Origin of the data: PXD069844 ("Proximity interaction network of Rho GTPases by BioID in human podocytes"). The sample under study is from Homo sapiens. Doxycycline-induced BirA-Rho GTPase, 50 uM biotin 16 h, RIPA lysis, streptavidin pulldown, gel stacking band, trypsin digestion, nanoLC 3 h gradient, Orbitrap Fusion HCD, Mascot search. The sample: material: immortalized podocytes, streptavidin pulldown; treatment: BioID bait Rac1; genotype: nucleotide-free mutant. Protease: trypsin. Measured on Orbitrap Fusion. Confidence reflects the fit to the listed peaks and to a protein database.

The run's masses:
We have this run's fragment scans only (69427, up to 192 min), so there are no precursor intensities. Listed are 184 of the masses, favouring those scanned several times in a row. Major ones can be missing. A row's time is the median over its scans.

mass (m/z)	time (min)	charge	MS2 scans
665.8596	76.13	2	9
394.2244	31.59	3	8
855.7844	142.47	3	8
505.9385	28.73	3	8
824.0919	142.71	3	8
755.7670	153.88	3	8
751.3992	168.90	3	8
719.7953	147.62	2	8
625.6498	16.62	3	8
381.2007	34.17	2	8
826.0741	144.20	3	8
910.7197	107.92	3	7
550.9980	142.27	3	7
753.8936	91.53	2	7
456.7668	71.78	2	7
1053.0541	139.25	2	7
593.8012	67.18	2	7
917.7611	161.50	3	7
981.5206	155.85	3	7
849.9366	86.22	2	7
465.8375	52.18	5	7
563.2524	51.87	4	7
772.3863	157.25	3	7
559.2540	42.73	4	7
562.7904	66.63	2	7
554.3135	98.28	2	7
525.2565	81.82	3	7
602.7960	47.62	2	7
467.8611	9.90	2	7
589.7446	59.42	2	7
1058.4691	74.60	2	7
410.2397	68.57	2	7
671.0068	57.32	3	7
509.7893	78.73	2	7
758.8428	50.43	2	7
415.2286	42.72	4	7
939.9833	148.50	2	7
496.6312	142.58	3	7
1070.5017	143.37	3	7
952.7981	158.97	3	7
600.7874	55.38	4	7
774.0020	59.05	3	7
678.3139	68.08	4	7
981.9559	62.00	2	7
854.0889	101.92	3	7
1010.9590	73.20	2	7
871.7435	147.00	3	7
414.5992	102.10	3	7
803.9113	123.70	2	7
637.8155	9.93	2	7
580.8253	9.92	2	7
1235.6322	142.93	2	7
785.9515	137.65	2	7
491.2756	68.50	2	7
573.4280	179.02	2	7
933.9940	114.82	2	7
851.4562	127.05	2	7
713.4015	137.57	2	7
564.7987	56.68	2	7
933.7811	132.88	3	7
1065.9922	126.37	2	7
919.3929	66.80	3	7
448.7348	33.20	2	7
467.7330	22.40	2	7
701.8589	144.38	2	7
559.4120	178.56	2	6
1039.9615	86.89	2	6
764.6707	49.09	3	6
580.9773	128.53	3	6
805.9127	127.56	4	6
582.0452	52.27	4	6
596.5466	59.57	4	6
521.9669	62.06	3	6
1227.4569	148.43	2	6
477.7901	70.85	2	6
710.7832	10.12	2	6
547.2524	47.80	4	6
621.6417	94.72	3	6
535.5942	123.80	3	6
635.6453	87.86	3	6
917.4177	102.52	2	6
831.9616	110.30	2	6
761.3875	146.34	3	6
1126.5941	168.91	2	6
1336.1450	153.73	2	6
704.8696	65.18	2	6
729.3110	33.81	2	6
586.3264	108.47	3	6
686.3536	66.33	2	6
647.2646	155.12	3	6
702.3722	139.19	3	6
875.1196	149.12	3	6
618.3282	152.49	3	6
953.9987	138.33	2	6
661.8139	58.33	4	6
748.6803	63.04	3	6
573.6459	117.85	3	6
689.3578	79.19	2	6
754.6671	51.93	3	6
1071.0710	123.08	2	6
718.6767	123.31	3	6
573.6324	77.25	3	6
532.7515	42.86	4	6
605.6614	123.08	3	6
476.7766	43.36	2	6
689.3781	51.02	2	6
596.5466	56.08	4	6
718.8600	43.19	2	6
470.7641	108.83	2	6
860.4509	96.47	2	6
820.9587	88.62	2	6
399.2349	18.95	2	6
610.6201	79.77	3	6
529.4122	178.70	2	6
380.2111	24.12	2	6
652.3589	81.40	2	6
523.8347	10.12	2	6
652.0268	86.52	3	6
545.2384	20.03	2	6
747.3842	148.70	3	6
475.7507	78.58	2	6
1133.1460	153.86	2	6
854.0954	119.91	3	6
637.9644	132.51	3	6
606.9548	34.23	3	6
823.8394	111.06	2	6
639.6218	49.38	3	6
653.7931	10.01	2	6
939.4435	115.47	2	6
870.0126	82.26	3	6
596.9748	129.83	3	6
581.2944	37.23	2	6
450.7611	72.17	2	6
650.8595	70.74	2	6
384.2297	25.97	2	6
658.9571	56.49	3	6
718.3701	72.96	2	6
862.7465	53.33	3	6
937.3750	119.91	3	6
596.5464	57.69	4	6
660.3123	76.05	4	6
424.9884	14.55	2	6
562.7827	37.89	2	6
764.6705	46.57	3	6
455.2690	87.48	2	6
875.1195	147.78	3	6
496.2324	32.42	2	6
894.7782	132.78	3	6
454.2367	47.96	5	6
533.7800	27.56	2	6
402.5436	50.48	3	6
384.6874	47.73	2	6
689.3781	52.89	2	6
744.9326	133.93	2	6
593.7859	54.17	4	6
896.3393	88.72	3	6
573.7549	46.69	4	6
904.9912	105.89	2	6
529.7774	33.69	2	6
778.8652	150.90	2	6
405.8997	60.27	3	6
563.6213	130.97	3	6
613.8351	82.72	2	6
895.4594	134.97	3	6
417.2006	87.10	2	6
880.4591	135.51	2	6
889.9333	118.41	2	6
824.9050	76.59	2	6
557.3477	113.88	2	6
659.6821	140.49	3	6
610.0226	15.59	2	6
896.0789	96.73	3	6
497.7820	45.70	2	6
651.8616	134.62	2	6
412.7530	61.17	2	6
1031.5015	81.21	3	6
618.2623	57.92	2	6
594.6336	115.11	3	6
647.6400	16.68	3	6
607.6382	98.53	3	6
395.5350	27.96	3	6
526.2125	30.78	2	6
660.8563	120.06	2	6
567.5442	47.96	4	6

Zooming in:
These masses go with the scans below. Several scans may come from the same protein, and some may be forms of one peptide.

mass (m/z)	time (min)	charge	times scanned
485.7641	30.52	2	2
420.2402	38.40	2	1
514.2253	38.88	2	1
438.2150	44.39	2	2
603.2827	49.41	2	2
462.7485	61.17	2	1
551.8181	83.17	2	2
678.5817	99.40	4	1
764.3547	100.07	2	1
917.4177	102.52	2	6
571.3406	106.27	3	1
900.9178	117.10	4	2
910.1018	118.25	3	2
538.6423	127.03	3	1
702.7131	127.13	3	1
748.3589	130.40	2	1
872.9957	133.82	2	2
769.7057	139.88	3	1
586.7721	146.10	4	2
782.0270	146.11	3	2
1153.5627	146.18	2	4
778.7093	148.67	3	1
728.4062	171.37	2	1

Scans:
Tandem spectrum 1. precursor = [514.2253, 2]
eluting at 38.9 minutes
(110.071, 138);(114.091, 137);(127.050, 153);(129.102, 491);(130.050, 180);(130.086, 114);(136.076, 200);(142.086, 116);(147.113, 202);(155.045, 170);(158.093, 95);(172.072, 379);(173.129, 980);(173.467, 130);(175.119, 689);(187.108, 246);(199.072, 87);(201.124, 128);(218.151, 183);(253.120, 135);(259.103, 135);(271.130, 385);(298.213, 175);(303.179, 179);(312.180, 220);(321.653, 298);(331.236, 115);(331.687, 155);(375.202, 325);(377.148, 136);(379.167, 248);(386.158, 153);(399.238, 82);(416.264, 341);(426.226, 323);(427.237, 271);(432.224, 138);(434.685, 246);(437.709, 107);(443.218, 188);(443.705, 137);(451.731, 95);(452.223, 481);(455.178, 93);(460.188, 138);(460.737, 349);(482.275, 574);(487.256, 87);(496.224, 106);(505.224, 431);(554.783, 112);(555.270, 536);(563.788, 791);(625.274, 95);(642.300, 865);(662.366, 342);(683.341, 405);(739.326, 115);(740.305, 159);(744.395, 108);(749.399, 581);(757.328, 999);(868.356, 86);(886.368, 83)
Possible sequences:
- (fo)-LEDSENHR: 0.85
Protein: Rho guanine nucleotide exchange factor 7 (ARHGEF7, Q14155)
Interpreted peaks: 110.071 = imm. H, 114.091 = a(1), 142.086 = b(1), 158.093 = y(1)-NH3, 175.119 = y(1), 253.120 = b(2)-H2O, 271.130 = b(2), 312.180 = y(2), 321.653 = y(5)(2+), 379.167 = y(6)(2+), 386.158 = b(3), 426.226 = y(3), 434.685 = y(7)-H2O(2+), 455.178 = b(4)-H2O, 505.224 = precursor-H2O(2+), 555.270 = y(4), 625.274 = y(5)-NH3, 642.300 = y(5), 739.326 = y(6)-H2O, 740.305 = y(6)-NH3, 757.328 = y(6), 868.356 = y(7)-H2O, 886.368 = y(7)

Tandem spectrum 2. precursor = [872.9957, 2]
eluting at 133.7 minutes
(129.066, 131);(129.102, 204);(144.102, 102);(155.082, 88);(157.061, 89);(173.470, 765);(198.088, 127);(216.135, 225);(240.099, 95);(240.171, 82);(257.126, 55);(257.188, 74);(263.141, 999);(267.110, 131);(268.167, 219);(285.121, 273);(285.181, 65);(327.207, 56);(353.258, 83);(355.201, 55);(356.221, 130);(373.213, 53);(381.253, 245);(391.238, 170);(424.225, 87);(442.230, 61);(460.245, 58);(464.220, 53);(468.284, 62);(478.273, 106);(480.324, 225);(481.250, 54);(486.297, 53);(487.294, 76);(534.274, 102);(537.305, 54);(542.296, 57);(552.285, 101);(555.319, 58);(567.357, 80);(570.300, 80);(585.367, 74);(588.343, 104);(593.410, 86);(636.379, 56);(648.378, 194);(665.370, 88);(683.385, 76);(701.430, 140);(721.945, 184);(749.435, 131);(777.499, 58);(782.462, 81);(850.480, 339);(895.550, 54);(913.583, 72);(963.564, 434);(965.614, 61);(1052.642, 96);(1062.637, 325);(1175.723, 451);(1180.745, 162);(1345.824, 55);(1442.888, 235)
Possible sequences:
- GASSPGILVLTTGLSKPF: 0.99
Protein: Rho guanine nucleotide exchange factor 7 (ARHGEF7, Q14155)
Interpreted peaks: 129.066 = b(2), 155.082 = int(PG), 198.088 = b(3)-H2O, 216.135 = int(SK), 263.141 = y(2), 268.167 = int(PGI), 285.121 = b(4)-H2O, 355.201 = int(SPGI), 373.213 = int(LTTG), 381.253 = int(PGIL), 391.238 = y(3), 478.273 = y(4), 480.324 = int(PGILV), 552.285 = b(7)-H2O, 570.300 = b(7), 593.410 = int(PGILVL), 648.378 = y(6), 665.370 = b(8)-H2O, 683.385 = b(8), 721.945 = y(14)(2+), 749.435 = y(7), 782.462 = b(9), 850.480 = y(8), 895.550 = b(10), 963.564 = y(9), 1062.637 = y(10), 1175.723 = y(11), 1345.824 = y(13), 1442.888 = y(14)

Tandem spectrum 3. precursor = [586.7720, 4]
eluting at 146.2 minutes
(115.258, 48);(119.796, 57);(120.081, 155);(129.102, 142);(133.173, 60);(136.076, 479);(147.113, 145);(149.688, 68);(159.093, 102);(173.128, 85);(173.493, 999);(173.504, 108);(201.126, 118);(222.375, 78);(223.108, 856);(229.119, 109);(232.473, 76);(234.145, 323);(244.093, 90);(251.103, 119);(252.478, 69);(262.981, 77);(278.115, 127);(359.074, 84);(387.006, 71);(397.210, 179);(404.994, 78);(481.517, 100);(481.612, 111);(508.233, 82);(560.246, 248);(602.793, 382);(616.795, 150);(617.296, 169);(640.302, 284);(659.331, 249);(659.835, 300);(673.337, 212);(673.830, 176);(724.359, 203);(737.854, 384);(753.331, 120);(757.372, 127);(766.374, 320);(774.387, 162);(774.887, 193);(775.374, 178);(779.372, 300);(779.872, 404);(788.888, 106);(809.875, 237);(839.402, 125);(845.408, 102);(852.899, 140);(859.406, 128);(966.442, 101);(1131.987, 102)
Possible sequences:
- SYYNVVLQNILETENEYSK and a calcium ion in place of two protons (+37.947 Da), position not fixed by the fragments: 0.40
Protein: Rho guanine nucleotide exchange factor 7 (ARHGEF7, Q14155), if the peptide is right
Interpreted peaks: 129.102 = y(1)-H2O, 136.076 = imm. Y, 147.113 = y(1), 223.108 = a(2), 234.145 = y(2), 251.103 = b(2), 397.210 = y(3), 640.302 = y(5), 753.331 = y(12)(2+), 809.875 = y(13)(2+), 859.406 = y(14)(2+)

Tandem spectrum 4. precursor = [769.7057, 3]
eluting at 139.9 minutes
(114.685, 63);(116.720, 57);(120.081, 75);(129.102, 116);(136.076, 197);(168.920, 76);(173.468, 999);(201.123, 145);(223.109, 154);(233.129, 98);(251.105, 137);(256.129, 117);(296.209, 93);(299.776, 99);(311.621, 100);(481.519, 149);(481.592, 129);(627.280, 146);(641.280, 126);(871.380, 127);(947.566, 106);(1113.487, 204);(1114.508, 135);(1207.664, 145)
Possible sequences:
- SYYNVVLQNILETEN(deam)EYSK: 0.85
Protein: Rho guanine nucleotide exchange factor 7 (ARHGEF7, Q14155)
Interpreted peaks: 129.102 = y(1)-H2O, 136.076 = imm. Y, 223.109 = a(2), 251.105 = b(2), 627.280 = b(5), 641.280 = y(5), 871.380 = y(7), 1113.487 = y(9)

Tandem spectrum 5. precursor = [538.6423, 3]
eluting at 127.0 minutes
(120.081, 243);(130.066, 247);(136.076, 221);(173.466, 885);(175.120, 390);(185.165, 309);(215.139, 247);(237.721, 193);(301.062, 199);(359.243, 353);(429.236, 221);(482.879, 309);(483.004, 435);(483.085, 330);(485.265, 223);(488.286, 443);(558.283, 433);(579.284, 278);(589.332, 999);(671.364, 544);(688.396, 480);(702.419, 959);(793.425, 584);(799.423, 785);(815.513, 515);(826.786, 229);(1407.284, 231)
Possible sequences:
- K(cm)ELELQILTEAIR: 0.75
Protein: Rho guanine nucleotide exchange factor 7 (ARHGEF7, Q14155), if the peptide is right
Interpreted peaks: 175.120 = y(1), 215.139 = int(LT), 359.243 = y(3), 429.236 = b(3), 485.265 = int(ELEL), 488.286 = y(4), 558.283 = b(4), 589.332 = y(5), 671.364 = b(5), 702.419 = y(6), 799.423 = b(6), 815.513 = y(7)

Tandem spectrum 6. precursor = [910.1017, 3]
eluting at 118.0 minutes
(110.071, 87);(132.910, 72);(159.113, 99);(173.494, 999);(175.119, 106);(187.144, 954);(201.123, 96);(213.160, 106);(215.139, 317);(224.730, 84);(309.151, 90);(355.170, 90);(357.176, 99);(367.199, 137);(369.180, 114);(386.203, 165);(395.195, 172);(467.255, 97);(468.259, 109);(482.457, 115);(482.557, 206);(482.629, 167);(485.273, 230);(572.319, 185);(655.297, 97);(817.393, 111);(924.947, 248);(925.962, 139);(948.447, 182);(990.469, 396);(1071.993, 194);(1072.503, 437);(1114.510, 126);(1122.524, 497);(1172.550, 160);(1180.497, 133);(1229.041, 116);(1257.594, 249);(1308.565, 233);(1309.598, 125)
Possible sequences:
- TLGNVTYMSQVLIQC(cm)AGSEEKNER: 0.90
Protein: Rho guanine nucleotide exchange factor 7 (ARHGEF7, Q14155)
Interpreted peaks: 175.119 = y(1), 187.144 = a(2), 201.123 = int(VT), 213.160 = int(VL), 215.139 = b(2), 369.180 = b(4)-NH3, 386.203 = b(4), 467.255 = b(5)-H2O, 485.273 = b(5), 817.393 = y(14)(2+), 924.947 = y(16)(2+), 948.447 = y(8), 990.469 = y(17)(2+), 1071.993 = y(18)(2+), 1072.503 = y(18)(2+) 13C, 1122.524 = y(19)(2+), 1180.497 = y(10), 1257.594 = y(22)(2+), 1308.565 = y(11)

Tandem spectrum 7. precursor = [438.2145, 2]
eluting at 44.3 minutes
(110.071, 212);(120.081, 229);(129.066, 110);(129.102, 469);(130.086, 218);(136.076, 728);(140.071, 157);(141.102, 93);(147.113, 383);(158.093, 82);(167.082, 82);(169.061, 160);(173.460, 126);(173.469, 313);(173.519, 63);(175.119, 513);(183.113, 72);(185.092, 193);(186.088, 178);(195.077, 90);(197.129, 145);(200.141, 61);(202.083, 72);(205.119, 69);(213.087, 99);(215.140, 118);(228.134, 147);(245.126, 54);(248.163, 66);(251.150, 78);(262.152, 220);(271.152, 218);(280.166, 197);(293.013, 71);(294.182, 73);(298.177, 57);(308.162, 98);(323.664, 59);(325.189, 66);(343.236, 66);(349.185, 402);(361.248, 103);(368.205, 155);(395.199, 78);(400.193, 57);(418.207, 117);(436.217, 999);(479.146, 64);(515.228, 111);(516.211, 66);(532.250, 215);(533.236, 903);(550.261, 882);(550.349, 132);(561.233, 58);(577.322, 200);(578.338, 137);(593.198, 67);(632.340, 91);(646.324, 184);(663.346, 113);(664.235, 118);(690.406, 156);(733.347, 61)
Possible sequences:
- (pyro)-QTLNSSSR: 0.99
Protein: a variant or close relative of Rho guanine nucleotide exchange factor 7 (ARHGEF7, Q14155)
Interpreted peaks: 158.093 = y(1)-NH3, 175.119 = y(1), 185.092 = a(2), 195.077 = b(2)-H2O, 197.129 = int(TL-H2O), 200.141 = int(LN-CO), 202.083 = int(NS), 213.087 = b(2), 215.140 = int(TL), 228.134 = int(LN), 245.126 = y(2)-NH3, 262.152 = y(2), 298.177 = a(3), 308.162 = b(3)-H2O, 323.664 = y(6)-NH3(2+), 349.185 = y(3), 418.207 = y(4)-H2O, 436.217 = y(4), 532.250 = y(5)-H2O, 533.236 = y(5)-NH3, 550.261 = y(5), 646.324 = y(6)-NH3, 663.346 = y(6)

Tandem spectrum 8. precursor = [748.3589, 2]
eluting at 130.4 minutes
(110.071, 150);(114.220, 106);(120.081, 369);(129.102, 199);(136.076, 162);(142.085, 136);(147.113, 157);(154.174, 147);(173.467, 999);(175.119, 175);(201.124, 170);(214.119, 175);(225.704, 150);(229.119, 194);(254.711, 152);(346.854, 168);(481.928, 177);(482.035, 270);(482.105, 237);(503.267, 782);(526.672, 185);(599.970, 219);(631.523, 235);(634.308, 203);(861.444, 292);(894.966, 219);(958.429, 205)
Possible sequences:
- VGGC(cm)FLNLMPQMK: 0.90
Protein: Rho guanine nucleotide exchange factor 7 (ARHGEF7, Q14155)
Interpreted peaks: 120.081 = imm. F, 129.102 = a(2), 147.113 = y(1), 214.119 = b(3), 503.267 = y(4), 634.308 = y(5), 861.444 = y(7)

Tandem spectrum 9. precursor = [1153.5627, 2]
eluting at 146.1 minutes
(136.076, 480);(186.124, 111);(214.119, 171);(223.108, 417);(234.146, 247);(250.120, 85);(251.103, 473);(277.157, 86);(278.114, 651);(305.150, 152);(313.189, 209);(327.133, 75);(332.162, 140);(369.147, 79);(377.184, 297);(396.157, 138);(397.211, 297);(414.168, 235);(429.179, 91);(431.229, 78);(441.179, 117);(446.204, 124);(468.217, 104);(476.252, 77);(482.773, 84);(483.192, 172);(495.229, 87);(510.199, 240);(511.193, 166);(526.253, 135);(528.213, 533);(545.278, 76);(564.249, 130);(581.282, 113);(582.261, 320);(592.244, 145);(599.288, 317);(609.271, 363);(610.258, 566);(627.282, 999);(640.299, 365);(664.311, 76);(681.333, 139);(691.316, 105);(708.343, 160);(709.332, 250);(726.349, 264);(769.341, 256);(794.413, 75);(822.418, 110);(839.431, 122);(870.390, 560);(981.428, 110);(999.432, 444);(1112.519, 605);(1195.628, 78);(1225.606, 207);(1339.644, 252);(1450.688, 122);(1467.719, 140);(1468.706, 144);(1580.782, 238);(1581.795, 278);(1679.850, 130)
Relative to scan 4, this peptide measures about 0.98 Da lighter. The peaks in common include that scan's b(2) and b(5). Shifted by that mass: scan 4's y(5) to 640.299, y(7) to 870.390, y(9) to 1112.519.
Possible sequences:
- SYYNVVLQNILETENEYSK: 0.99
Protein: Rho guanine nucleotide exchange factor 7 (ARHGEF7, Q14155)
Interpreted peaks: 136.076 = imm. Y, 186.124 = int(NV-CO), 214.119 = int(NV), 223.108 = a(2), 234.146 = y(2), 250.120 = int(YN-CO), 251.103 = b(2), 278.114 = int(YN), 313.189 = int(NVV), 327.133 = int(YY), 377.184 = int(YNV), 396.157 = b(3)-H2O, 397.211 = y(3), 414.168 = b(3), 441.179 = int(YYN), 476.252 = int(YNVV), 510.199 = b(4)-H2O, 526.253 = y(4), 528.213 = b(4), 599.288 = a(5), 609.271 = b(5)-H2O, 610.258 = b(5)-NH3, 627.282 = b(5), 640.299 = y(5), 708.343 = b(6)-H2O, 726.349 = b(6), 769.341 = y(6), 839.431 = b(7), 870.390 = y(7), 981.428 = y(8)-H2O, 999.432 = y(8), 1112.519 = y(9), 1225.606 = y(10), 1339.644 = y(11), 1450.688 = y(12)-NH3, 1467.719 = y(12), 1580.782 = y(13), 1581.795 = y(13) 13C, 1679.850 = y(14)

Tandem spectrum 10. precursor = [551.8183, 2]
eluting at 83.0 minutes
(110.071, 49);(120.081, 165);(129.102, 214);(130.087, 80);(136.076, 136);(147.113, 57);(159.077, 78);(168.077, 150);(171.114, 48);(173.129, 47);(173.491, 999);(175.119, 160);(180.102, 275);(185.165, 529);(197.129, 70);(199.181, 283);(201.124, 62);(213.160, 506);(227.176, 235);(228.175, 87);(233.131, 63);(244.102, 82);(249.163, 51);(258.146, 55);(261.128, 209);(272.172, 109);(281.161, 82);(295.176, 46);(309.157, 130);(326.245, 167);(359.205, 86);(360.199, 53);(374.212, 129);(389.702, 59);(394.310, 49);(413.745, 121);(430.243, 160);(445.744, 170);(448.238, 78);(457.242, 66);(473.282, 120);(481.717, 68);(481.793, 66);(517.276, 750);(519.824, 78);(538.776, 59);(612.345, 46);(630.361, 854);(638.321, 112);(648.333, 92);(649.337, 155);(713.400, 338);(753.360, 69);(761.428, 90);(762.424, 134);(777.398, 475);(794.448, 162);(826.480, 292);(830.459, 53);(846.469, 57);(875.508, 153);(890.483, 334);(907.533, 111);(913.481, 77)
Possible sequences:
- VLLM(ox)LSASPR: 0.90
- VLIM(ox)LSASPR: 0.10
Leucine and isoleucine cannot be told apart here.
Protein: Rho guanine nucleotide exchange factor 7 (ARHGEF7, Q14155) (or a close relative)
Interpreted peaks, assuming the first: 159.077 = int(SA), 173.129 = int(LS-CO), 175.119 = y(1), 185.165 = a(2), 199.181 = int(LL-CO), 201.124 = int(LS), 213.160 = b(2), 227.176 = int(LL), 233.131 = int(LM(ox)-CO), 261.128 = int(LM(ox)), 272.172 = y(2), 326.245 = b(3), 359.205 = y(3), 374.212 = int(LLM(ox)), 413.745 = y(8)-CH4SO(2+), 430.243 = y(4), 445.744 = y(8)(2+), 473.282 = b(4), 517.276 = y(5), 519.824 = precursor-CH4SO(2+), 612.345 = y(6)-H2O, 630.361 = y(6), 713.400 = y(7)-CH4SO, 777.398 = y(7), 826.480 = y(8)-CH4SO, 890.483 = y(8)

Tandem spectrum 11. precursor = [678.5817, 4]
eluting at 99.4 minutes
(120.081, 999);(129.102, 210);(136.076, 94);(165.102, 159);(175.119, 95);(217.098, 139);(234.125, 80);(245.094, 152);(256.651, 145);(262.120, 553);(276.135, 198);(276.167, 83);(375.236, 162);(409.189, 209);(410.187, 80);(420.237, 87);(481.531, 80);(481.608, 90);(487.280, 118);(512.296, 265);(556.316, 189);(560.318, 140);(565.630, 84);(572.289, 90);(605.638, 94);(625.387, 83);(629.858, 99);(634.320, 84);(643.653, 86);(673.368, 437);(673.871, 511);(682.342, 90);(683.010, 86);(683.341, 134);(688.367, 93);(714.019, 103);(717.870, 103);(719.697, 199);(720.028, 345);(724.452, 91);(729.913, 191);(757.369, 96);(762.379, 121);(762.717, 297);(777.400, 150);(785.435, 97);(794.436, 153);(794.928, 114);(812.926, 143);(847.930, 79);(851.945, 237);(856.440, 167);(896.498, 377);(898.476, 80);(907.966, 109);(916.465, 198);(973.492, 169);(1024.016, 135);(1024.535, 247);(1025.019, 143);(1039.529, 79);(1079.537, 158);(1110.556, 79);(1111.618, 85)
Possible sequences:
- FNFQQTNEDELSFSKGDVIHVTR: 0.99
Protein: Rho guanine nucleotide exchange factor 7 (ARHGEF7, Q14155)
Interpreted peaks: 120.081 = imm. F, 175.119 = y(1), 234.125 = a(2), 245.094 = b(2)-NH3, 256.651 = y(4)(2+), 262.120 = b(2), 276.135 = int(FQ), 276.167 = y(2), 375.236 = y(3), 409.189 = b(3), 420.237 = y(7)(2+), 512.296 = y(4), 556.316 = y(10)(2+), 625.387 = y(5), 629.858 = y(11)(2+), 673.368 = y(12)(2+), 673.871 = y(12)(2+) 13C, 683.010 = y(18)(3+), 683.341 = y(18)(3+) 13C, 724.452 = y(6), 729.913 = y(13)(2+), 785.435 = y(14)-H2O(2+), 794.436 = y(14)(2+), 851.945 = y(15)(2+), 896.498 = y(8), 916.465 = y(16)(2+), 973.492 = y(17)(2+), 1024.016 = y(18)(2+), 1079.537 = y(19)-NH3(2+), 1111.618 = y(10)

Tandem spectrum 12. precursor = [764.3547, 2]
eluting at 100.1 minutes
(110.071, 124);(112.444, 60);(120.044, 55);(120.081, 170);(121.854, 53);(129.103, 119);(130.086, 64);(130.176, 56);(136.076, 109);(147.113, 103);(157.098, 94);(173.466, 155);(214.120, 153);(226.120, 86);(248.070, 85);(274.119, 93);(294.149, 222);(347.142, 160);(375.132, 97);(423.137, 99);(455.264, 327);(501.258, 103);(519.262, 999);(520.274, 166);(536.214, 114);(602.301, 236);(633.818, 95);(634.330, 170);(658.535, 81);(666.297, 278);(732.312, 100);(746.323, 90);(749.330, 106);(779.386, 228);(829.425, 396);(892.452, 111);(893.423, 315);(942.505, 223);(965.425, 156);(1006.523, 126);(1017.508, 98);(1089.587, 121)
Against scan 8, the neutral mass is about 31.99 Da heavier. Shared peaks include that scan's b(3) and y(1). Shifted by that mass: scan 8's y(5) to 666.297, y(7) to 893.423.
Possible sequences:
- VGGC(cm)FLNLM(ox)PQM(ox)K: 0.99
Protein: Rho guanine nucleotide exchange factor 7 (ARHGEF7, Q14155)
Interpreted peaks: 120.081 = imm. F, 129.103 = a(2), 130.086 = y(1)-NH3, 147.113 = y(1), 157.098 = b(2), 214.120 = b(3), 226.120 = int(PQ), 294.149 = y(2), 347.142 = a(4), 375.132 = b(4), 423.137 = int(GGC(cm)F), 455.264 = y(4)-CH4SO, 519.262 = y(4), 602.301 = y(5)-CH4SO, 666.297 = y(5), 732.312 = b(7)-NH3, 749.330 = b(7), 779.386 = y(6), 829.425 = y(7)-CH4SO, 893.423 = y(7), 942.505 = y(8)-CH4SO, 1089.587 = y(9)-CH4SO

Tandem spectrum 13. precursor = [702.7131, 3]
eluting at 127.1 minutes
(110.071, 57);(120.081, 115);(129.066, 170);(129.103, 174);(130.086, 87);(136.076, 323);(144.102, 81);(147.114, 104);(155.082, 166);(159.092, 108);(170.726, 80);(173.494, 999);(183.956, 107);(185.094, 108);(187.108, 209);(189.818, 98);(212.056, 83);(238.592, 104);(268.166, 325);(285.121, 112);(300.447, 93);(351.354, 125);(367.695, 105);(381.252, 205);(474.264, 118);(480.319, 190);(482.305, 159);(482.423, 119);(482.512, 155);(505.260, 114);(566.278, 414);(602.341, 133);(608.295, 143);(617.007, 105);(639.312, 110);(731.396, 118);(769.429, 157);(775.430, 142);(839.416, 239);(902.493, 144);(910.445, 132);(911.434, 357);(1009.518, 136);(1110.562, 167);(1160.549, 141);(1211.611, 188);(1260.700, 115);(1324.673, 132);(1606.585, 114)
Possible sequences:
- GASSPGILVLTTGLSK(cm)PFM(ox)R: 0.40
Protein: Rho guanine nucleotide exchange factor 7 (ARHGEF7, Q14155), if the peptide is right
Interpreted peaks: 120.081 = imm. F, 129.066 = b(2), 268.166 = int(PGI), 285.121 = b(4)-H2O, 381.252 = int(PGIL), 480.319 = int(PGILV), 505.260 = y(8)(2+), 566.278 = y(4), 839.416 = y(6), 902.493 = y(16)(2+), 1009.518 = y(8), 1110.562 = y(9), 1211.611 = y(10), 1260.700 = y(11)-CH4SO, 1324.673 = y(11)

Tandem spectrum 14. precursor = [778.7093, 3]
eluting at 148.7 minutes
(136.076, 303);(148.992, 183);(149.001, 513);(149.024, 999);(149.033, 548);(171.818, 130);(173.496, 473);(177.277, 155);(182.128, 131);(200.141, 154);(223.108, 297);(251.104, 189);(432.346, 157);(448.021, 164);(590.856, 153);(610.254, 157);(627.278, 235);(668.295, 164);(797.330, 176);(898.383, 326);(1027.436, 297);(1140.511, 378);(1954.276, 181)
Possible sequences:
- SYYNVVLQNILETENEYS(fo)K: 0.35
Protein: Rho guanine nucleotide exchange factor 7 (ARHGEF7, Q14155), if the peptide is right
Interpreted peaks: 136.076 = imm. Y, 223.108 = a(2), 251.104 = b(2), 610.254 = b(5)-NH3, 627.278 = b(5), 668.295 = y(5), 797.330 = y(6), 898.383 = y(7), 1027.436 = y(8), 1140.511 = y(9)

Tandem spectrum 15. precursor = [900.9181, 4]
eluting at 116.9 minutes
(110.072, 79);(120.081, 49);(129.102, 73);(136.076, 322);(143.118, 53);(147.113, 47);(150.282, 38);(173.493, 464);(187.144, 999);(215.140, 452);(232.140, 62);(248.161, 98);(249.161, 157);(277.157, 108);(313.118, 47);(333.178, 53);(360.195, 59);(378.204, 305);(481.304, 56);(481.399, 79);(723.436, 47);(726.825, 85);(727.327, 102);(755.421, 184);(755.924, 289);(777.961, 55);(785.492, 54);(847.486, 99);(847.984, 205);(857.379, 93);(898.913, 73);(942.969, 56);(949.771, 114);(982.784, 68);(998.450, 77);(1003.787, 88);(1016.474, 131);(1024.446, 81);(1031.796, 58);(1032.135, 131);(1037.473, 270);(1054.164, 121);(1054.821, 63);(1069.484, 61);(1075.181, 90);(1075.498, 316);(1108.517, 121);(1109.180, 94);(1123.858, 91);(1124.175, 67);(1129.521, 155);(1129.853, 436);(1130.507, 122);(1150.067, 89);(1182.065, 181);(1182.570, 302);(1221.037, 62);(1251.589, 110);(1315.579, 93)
Possible sequences:
- TLYLTYC(cm)ANHPSAVNVLTEHSEELGEFM(ox)ETK: 0.90
Protein: Rho guanine nucleotide exchange factor 7 (ARHGEF7, Q14155)
Interpreted peaks: 110.072 = imm. H, 120.081 = imm. F, 129.102 = y(1)-H2O, 136.076 = imm. Y, 147.113 = y(1), 187.144 = a(2), 215.140 = b(2), 248.161 = y(2), 249.161 = int(LY-CO), 277.157 = int(LY), 360.195 = b(3)-H2O, 378.204 = b(3), 726.825 = y(12)(2+), 727.327 = y(12)(2+) 13C, 857.379 = y(7), 1003.787 = y(26)(3+), 1037.473 = y(27)(3+), 1075.498 = b(28)(3+), 1129.521 = y(29)(3+), 1129.853 = y(29)(3+) 13C, 1150.067 = y(21)-CH4SO(2+), 1182.065 = y(21)(2+), 1182.570 = y(21)(2+) 13C, 1251.589 = b(22)(2+), 1315.579 = y(11)

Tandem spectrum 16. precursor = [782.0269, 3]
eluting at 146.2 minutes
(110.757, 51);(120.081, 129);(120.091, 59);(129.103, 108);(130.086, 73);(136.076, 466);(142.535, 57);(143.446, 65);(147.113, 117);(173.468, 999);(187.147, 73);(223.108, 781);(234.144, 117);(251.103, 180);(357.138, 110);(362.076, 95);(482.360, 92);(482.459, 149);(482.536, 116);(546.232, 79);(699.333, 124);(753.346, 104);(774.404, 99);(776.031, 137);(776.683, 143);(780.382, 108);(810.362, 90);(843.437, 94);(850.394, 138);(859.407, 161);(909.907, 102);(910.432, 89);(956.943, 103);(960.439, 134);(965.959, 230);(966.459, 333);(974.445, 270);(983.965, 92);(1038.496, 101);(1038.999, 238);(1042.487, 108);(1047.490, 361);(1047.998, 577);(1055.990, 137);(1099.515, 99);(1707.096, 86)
Possible sequences:
- SYYNVVLQNILETENEYSK and a calcium ion in place of two protons (+37.947 Da), position not fixed by the fragments: 0.30
Protein: Rho guanine nucleotide exchange factor 7 (ARHGEF7, Q14155), if the peptide is right
Interpreted peaks: 129.103 = y(1)-H2O, 130.086 = y(1)-NH3, 136.076 = imm. Y, 147.113 = y(1), 223.108 = a(2), 234.144 = y(2), 251.103 = b(2), 776.031 = precursor-H2O(3+), 850.394 = y(14)-H2O(2+), 859.407 = y(14)(2+), 965.959 = y(16)(2+), 966.459 = y(16)(2+) 13C, 1038.496 = y(17)-H2O(2+), 1038.999 = y(17)-H2O(2+) 13C, 1047.490 = y(17)(2+), 1047.998 = y(17)(2+) 13C

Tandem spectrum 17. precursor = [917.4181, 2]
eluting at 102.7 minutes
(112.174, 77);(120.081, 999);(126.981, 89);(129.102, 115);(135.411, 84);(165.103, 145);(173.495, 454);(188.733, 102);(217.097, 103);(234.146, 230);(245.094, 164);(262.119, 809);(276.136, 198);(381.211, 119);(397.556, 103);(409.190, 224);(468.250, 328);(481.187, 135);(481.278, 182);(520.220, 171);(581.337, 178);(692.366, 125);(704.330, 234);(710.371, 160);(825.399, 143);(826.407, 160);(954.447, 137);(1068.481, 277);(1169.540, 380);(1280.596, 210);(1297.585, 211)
Compared with scan 11, this peptide measures about 877.48 Da lighter. Recurring here: that scan's b(2) and b(3). Shifted by that mass: that scan's y(10) to 234.146 (y(2) here).
Possible sequences:
- FNFQQTNEDELSFSK: 0.99
Protein: Rho guanine nucleotide exchange factor 7 (ARHGEF7, Q14155)
Interpreted peaks: 120.081 = imm. F, 129.102 = y(1)-H2O, 234.146 = y(2), 245.094 = b(2)-NH3, 262.119 = b(2), 276.136 = int(FQ), 381.211 = y(3), 409.190 = b(3), 468.250 = y(4), 520.220 = b(4)-NH3, 581.337 = y(5), 692.366 = y(6)-H2O, 704.330 = y(12)-H2O(2+), 710.371 = y(6), 825.399 = y(7), 954.447 = y(8), 1068.481 = y(9), 1169.540 = y(10), 1297.585 = y(11)

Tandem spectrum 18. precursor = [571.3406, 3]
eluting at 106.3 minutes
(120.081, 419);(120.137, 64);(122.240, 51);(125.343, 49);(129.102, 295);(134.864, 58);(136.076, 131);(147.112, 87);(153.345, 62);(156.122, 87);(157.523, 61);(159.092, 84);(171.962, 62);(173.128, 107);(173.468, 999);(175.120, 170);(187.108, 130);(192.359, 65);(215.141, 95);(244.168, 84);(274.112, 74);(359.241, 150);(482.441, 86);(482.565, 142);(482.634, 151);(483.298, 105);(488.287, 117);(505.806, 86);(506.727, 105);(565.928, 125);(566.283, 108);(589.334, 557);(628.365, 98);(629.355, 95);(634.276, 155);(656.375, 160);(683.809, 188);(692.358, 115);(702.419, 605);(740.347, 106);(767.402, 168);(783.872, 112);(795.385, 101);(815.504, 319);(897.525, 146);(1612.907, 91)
Possible sequences:
- RKELELQILTEAIR: 0.99
Protein: Rho guanine nucleotide exchange factor 7 (ARHGEF7, Q14155)
Interpreted peaks: 175.120 = y(1), 359.241 = y(3), 488.287 = y(4), 505.806 = b(8)(2+), 589.334 = y(5), 656.375 = b(5), 702.419 = y(6), 815.504 = y(7), 897.525 = b(7)

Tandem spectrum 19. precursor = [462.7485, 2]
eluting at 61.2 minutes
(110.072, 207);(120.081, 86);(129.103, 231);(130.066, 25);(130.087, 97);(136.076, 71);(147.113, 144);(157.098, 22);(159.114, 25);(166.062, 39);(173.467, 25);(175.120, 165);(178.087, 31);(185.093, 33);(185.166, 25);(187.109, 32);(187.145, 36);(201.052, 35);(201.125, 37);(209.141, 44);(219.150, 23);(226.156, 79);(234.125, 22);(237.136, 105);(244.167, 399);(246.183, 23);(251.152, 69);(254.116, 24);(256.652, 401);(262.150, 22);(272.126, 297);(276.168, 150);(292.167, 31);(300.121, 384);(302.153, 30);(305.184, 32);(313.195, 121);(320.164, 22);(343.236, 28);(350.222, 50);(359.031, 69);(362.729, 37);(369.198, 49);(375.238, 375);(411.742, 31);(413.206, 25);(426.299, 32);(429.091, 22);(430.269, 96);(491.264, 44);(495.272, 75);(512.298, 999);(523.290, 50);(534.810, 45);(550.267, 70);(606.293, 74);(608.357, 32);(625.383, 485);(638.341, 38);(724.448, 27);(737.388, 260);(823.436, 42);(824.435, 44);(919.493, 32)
Relative to scan 11, the neutral mass is about 1786.82 Da lighter. The peaks in common include that scan's y(1), y(2), y(3), y(4), y(4)(2+), y(5) and y(6).
Possible sequences:
- (fo)-GDVIHVTR: 0.90
Protein: Rho guanine nucleotide exchange factor 7 (ARHGEF7, Q14155)
Interpreted peaks: 110.072 = imm. H, 175.120 = y(1), 201.052 = b(2), 201.125 = int(VT), 209.141 = int(HV-CO), 237.136 = int(HV), 251.152 = int(IH), 256.652 = y(4)(2+), 272.126 = a(3), 276.168 = y(2), 300.121 = b(3), 313.195 = y(5)(2+), 350.222 = int(VIH), 362.729 = y(6)(2+), 375.238 = y(3), 413.206 = b(4), 495.272 = y(4)-NH3, 512.298 = y(4), 550.267 = b(5), 608.357 = y(5)-NH3, 625.383 = y(5), 724.448 = y(6)

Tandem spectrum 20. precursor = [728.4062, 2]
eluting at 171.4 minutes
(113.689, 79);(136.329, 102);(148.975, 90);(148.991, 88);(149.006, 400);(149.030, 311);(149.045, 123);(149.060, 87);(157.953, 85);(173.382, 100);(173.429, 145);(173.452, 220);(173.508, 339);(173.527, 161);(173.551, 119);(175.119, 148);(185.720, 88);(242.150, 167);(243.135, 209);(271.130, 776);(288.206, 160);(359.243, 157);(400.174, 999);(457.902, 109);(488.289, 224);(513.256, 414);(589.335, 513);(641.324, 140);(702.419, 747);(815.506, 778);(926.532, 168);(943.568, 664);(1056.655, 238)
Against scan 18, the neutral mass is about 256.20 Da lighter. Recurring here: that scan's y(1), y(3), y(4), y(5), y(6) and y(7). Shifted by that mass: that scan's b(5) to 400.174 (b(3) here), b(7) to 641.324 (b(5) here).
Possible sequences:
- (fo)-ELELQILTEAIR: 0.90
Protein: Rho guanine nucleotide exchange factor 7 (ARHGEF7, Q14155)
Interpreted peaks: 175.119 = y(1), 242.150 = int(LQ), 243.135 = a(2), 271.130 = b(2), 288.206 = y(2), 359.243 = y(3), 400.174 = b(3), 488.289 = y(4), 513.256 = b(4), 589.335 = y(5), 641.324 = b(5), 702.419 = y(6), 815.506 = y(7), 926.532 = y(8)-NH3, 943.568 = y(8), 1056.655 = y(9)

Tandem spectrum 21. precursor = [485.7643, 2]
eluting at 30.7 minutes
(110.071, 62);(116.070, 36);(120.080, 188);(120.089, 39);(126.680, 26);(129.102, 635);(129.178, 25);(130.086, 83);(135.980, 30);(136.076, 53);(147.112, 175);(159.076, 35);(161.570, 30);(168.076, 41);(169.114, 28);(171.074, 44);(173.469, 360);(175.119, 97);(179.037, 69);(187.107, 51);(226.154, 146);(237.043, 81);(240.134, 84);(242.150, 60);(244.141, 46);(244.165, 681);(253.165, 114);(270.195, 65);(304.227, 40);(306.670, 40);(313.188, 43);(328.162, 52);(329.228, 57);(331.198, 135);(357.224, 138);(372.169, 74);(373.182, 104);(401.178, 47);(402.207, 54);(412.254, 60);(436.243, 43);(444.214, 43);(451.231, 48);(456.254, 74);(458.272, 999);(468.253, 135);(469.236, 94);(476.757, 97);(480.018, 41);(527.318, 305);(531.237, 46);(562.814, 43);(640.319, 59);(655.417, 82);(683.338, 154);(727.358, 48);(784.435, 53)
Possible sequences:
- (fo)-ASEKPVSPK: 0.85
Protein: Rho guanine nucleotide exchange factor 7 (ARHGEF7, Q14155)
Interpreted peaks: 129.102 = y(1)-H2O, 130.086 = y(1)-NH3, 147.112 = y(1), 159.076 = a(2), 226.154 = y(2)-H2O, 244.165 = y(2), 313.188 = y(3)-H2O, 331.198 = y(3), 412.254 = y(4)-H2O, 436.243 = y(8)(2+), 444.214 = b(4), 476.757 = precursor-H2O(2+), 527.318 = y(5), 640.319 = b(6), 655.417 = y(6), 727.358 = b(7)

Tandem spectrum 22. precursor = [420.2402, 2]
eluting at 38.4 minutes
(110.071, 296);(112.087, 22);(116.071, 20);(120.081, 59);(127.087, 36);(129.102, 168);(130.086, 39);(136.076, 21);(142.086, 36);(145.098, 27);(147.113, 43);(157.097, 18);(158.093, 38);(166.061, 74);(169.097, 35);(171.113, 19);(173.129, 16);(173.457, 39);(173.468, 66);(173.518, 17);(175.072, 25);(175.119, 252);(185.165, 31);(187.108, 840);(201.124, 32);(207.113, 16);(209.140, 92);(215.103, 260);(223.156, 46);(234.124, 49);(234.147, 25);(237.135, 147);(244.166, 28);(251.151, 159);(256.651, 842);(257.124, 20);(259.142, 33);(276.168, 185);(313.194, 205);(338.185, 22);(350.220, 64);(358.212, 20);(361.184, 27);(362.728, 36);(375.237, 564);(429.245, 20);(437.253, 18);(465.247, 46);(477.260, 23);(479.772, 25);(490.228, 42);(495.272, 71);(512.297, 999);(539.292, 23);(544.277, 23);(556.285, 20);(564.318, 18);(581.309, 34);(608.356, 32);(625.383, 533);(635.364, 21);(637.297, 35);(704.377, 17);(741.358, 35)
Relative to scan 11, this peptide measures about 1871.83 Da lighter. The peaks in common include that scan's y(1), y(2), y(3), y(4), y(4)(2+) and y(5).
Possible sequences:
- DVIHVTR: 0.99
Protein: Rho guanine nucleotide exchange factor 7 (ARHGEF7, Q14155)
Interpreted peaks: 110.071 = imm. H, 112.087 = imm. R-NH3, 158.093 = y(1)-NH3, 173.129 = int(VT-CO), 175.119 = y(1), 187.108 = a(2), 201.124 = int(VT), 209.140 = int(HV-CO), 215.103 = b(2), 223.156 = int(IH-CO), 237.135 = int(HV), 251.151 = int(IH), 256.651 = y(4)(2+), 259.142 = y(2)-NH3, 276.168 = y(2), 313.194 = y(5)(2+), 338.185 = int(HVT), 350.220 = int(VIH), 358.212 = y(3)-NH3, 362.728 = y(6)(2+), 375.237 = y(3), 437.253 = a(4), 465.247 = b(4), 495.272 = y(4)-NH3, 512.297 = y(4), 564.318 = b(5), 608.356 = y(5)-NH3, 625.383 = y(5)

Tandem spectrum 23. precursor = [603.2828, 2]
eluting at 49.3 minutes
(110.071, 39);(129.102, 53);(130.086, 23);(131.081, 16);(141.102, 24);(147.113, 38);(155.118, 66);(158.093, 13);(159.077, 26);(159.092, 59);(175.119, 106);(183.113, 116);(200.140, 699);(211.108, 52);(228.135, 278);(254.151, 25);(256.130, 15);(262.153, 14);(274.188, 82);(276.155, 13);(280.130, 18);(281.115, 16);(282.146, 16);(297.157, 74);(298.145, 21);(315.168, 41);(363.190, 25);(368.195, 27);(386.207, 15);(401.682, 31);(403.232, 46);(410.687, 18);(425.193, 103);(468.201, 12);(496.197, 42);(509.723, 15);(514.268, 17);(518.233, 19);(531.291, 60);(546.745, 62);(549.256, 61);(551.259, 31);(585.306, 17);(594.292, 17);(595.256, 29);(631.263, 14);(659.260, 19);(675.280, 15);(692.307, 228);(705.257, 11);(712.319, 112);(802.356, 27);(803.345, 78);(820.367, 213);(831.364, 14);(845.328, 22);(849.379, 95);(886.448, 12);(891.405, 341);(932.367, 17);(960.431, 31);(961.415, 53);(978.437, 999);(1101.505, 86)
Possible sequences:
- NLSAQC(cm)QEVR: 0.99
Protein: Rho guanine nucleotide exchange factor 7 (ARHGEF7, Q14155)
Interpreted peaks: 131.081 = int(SA-CO), 158.093 = y(1)-NH3, 159.077 = int(SA), 175.119 = y(1), 200.140 = a(2), 211.108 = b(2)-NH3, 228.135 = b(2), 274.188 = y(2), 297.157 = b(3)-H2O, 298.145 = b(3)-NH3, 315.168 = b(3), 368.195 = b(4)-H2O, 386.207 = b(4), 401.682 = y(6)-H2O(2+), 403.232 = y(3), 410.687 = y(6)(2+), 514.268 = b(5), 531.291 = y(4), 675.280 = b(6), 692.307 = y(5), 802.356 = y(6)-H2O, 803.345 = b(7), 820.367 = y(6), 891.405 = y(7), 960.431 = y(8)-H2O, 961.415 = y(8)-NH3, 978.437 = y(8)

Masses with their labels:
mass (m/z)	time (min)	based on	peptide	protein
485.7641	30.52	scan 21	(fo)-ASEKPVSPK	ARHGEF7
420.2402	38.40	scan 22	DVIHVTR	ARHGEF7
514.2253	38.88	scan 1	(fo)-LEDSENHR	ARHGEF7
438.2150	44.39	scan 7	(pyro)-QTLNSSSR	a variant or close relative of ARHGEF7
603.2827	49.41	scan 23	NLSAQC(cm)QEVR	ARHGEF7
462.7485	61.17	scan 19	(fo)-GDVIHVTR	ARHGEF7
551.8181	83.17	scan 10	VLLM(ox)LSASPR	ARHGEF7 (or a close relative)
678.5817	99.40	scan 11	FNFQQTNEDELSFSKGDVIHVTR	ARHGEF7
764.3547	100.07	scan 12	VGGC(cm)FLNLM(ox)PQM(ox)K	ARHGEF7
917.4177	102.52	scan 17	FNFQQTNEDELSFSK	ARHGEF7
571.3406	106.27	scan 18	RKELELQILTEAIR	ARHGEF7
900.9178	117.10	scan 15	TLYLTYC(cm)ANHPSAVNVLTEHSEELGEFM(ox)ETK	ARHGEF7
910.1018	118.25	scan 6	TLGNVTYMSQVLIQC(cm)AGSEEKNER	ARHGEF7
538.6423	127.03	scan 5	K(cm)ELELQILTEAIR (uncertain)	ARHGEF7, if the peptide is right
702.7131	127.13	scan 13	GASSPGILVLTTGLSK(cm)PFM(ox)R (only a guess)	ARHGEF7, if the peptide is right
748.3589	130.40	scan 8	VGGC(cm)FLNLMPQMK	ARHGEF7
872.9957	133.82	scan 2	GASSPGILVLTTGLSKPF	ARHGEF7
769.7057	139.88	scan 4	SYYNVVLQNILETEN(deam)EYSK	ARHGEF7
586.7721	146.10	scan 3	SYYNVVLQNILETENEYSK with a calcium ion in place of two protons (+37.947 Da); the site is not settled (only a guess)	ARHGEF7, if the peptide is right
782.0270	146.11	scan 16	SYYNVVLQNILETENEYSK with a calcium ion in place of two protons (+37.947 Da); the site is not settled (only a guess)	ARHGEF7, if the peptide is right
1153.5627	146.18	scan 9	SYYNVVLQNILETENEYSK	ARHGEF7
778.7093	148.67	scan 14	SYYNVVLQNILETENEYS(fo)K (only a guess)	ARHGEF7, if the peptide is right
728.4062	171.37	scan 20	(fo)-ELELQILTEAIR	ARHGEF7

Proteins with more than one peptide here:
- Scans 1, 2, 4, 6, 7, 8, 9, 10, 11, 12, 15, 17, 18, 19, 20, 21, 22 and 23: 16 peptides of Rho guanine nucleotide exchange factor 7 (ARHGEF7, Q14155) or of its close relatives. Scans 3, 5, 13, 14 and 16 may belong here too.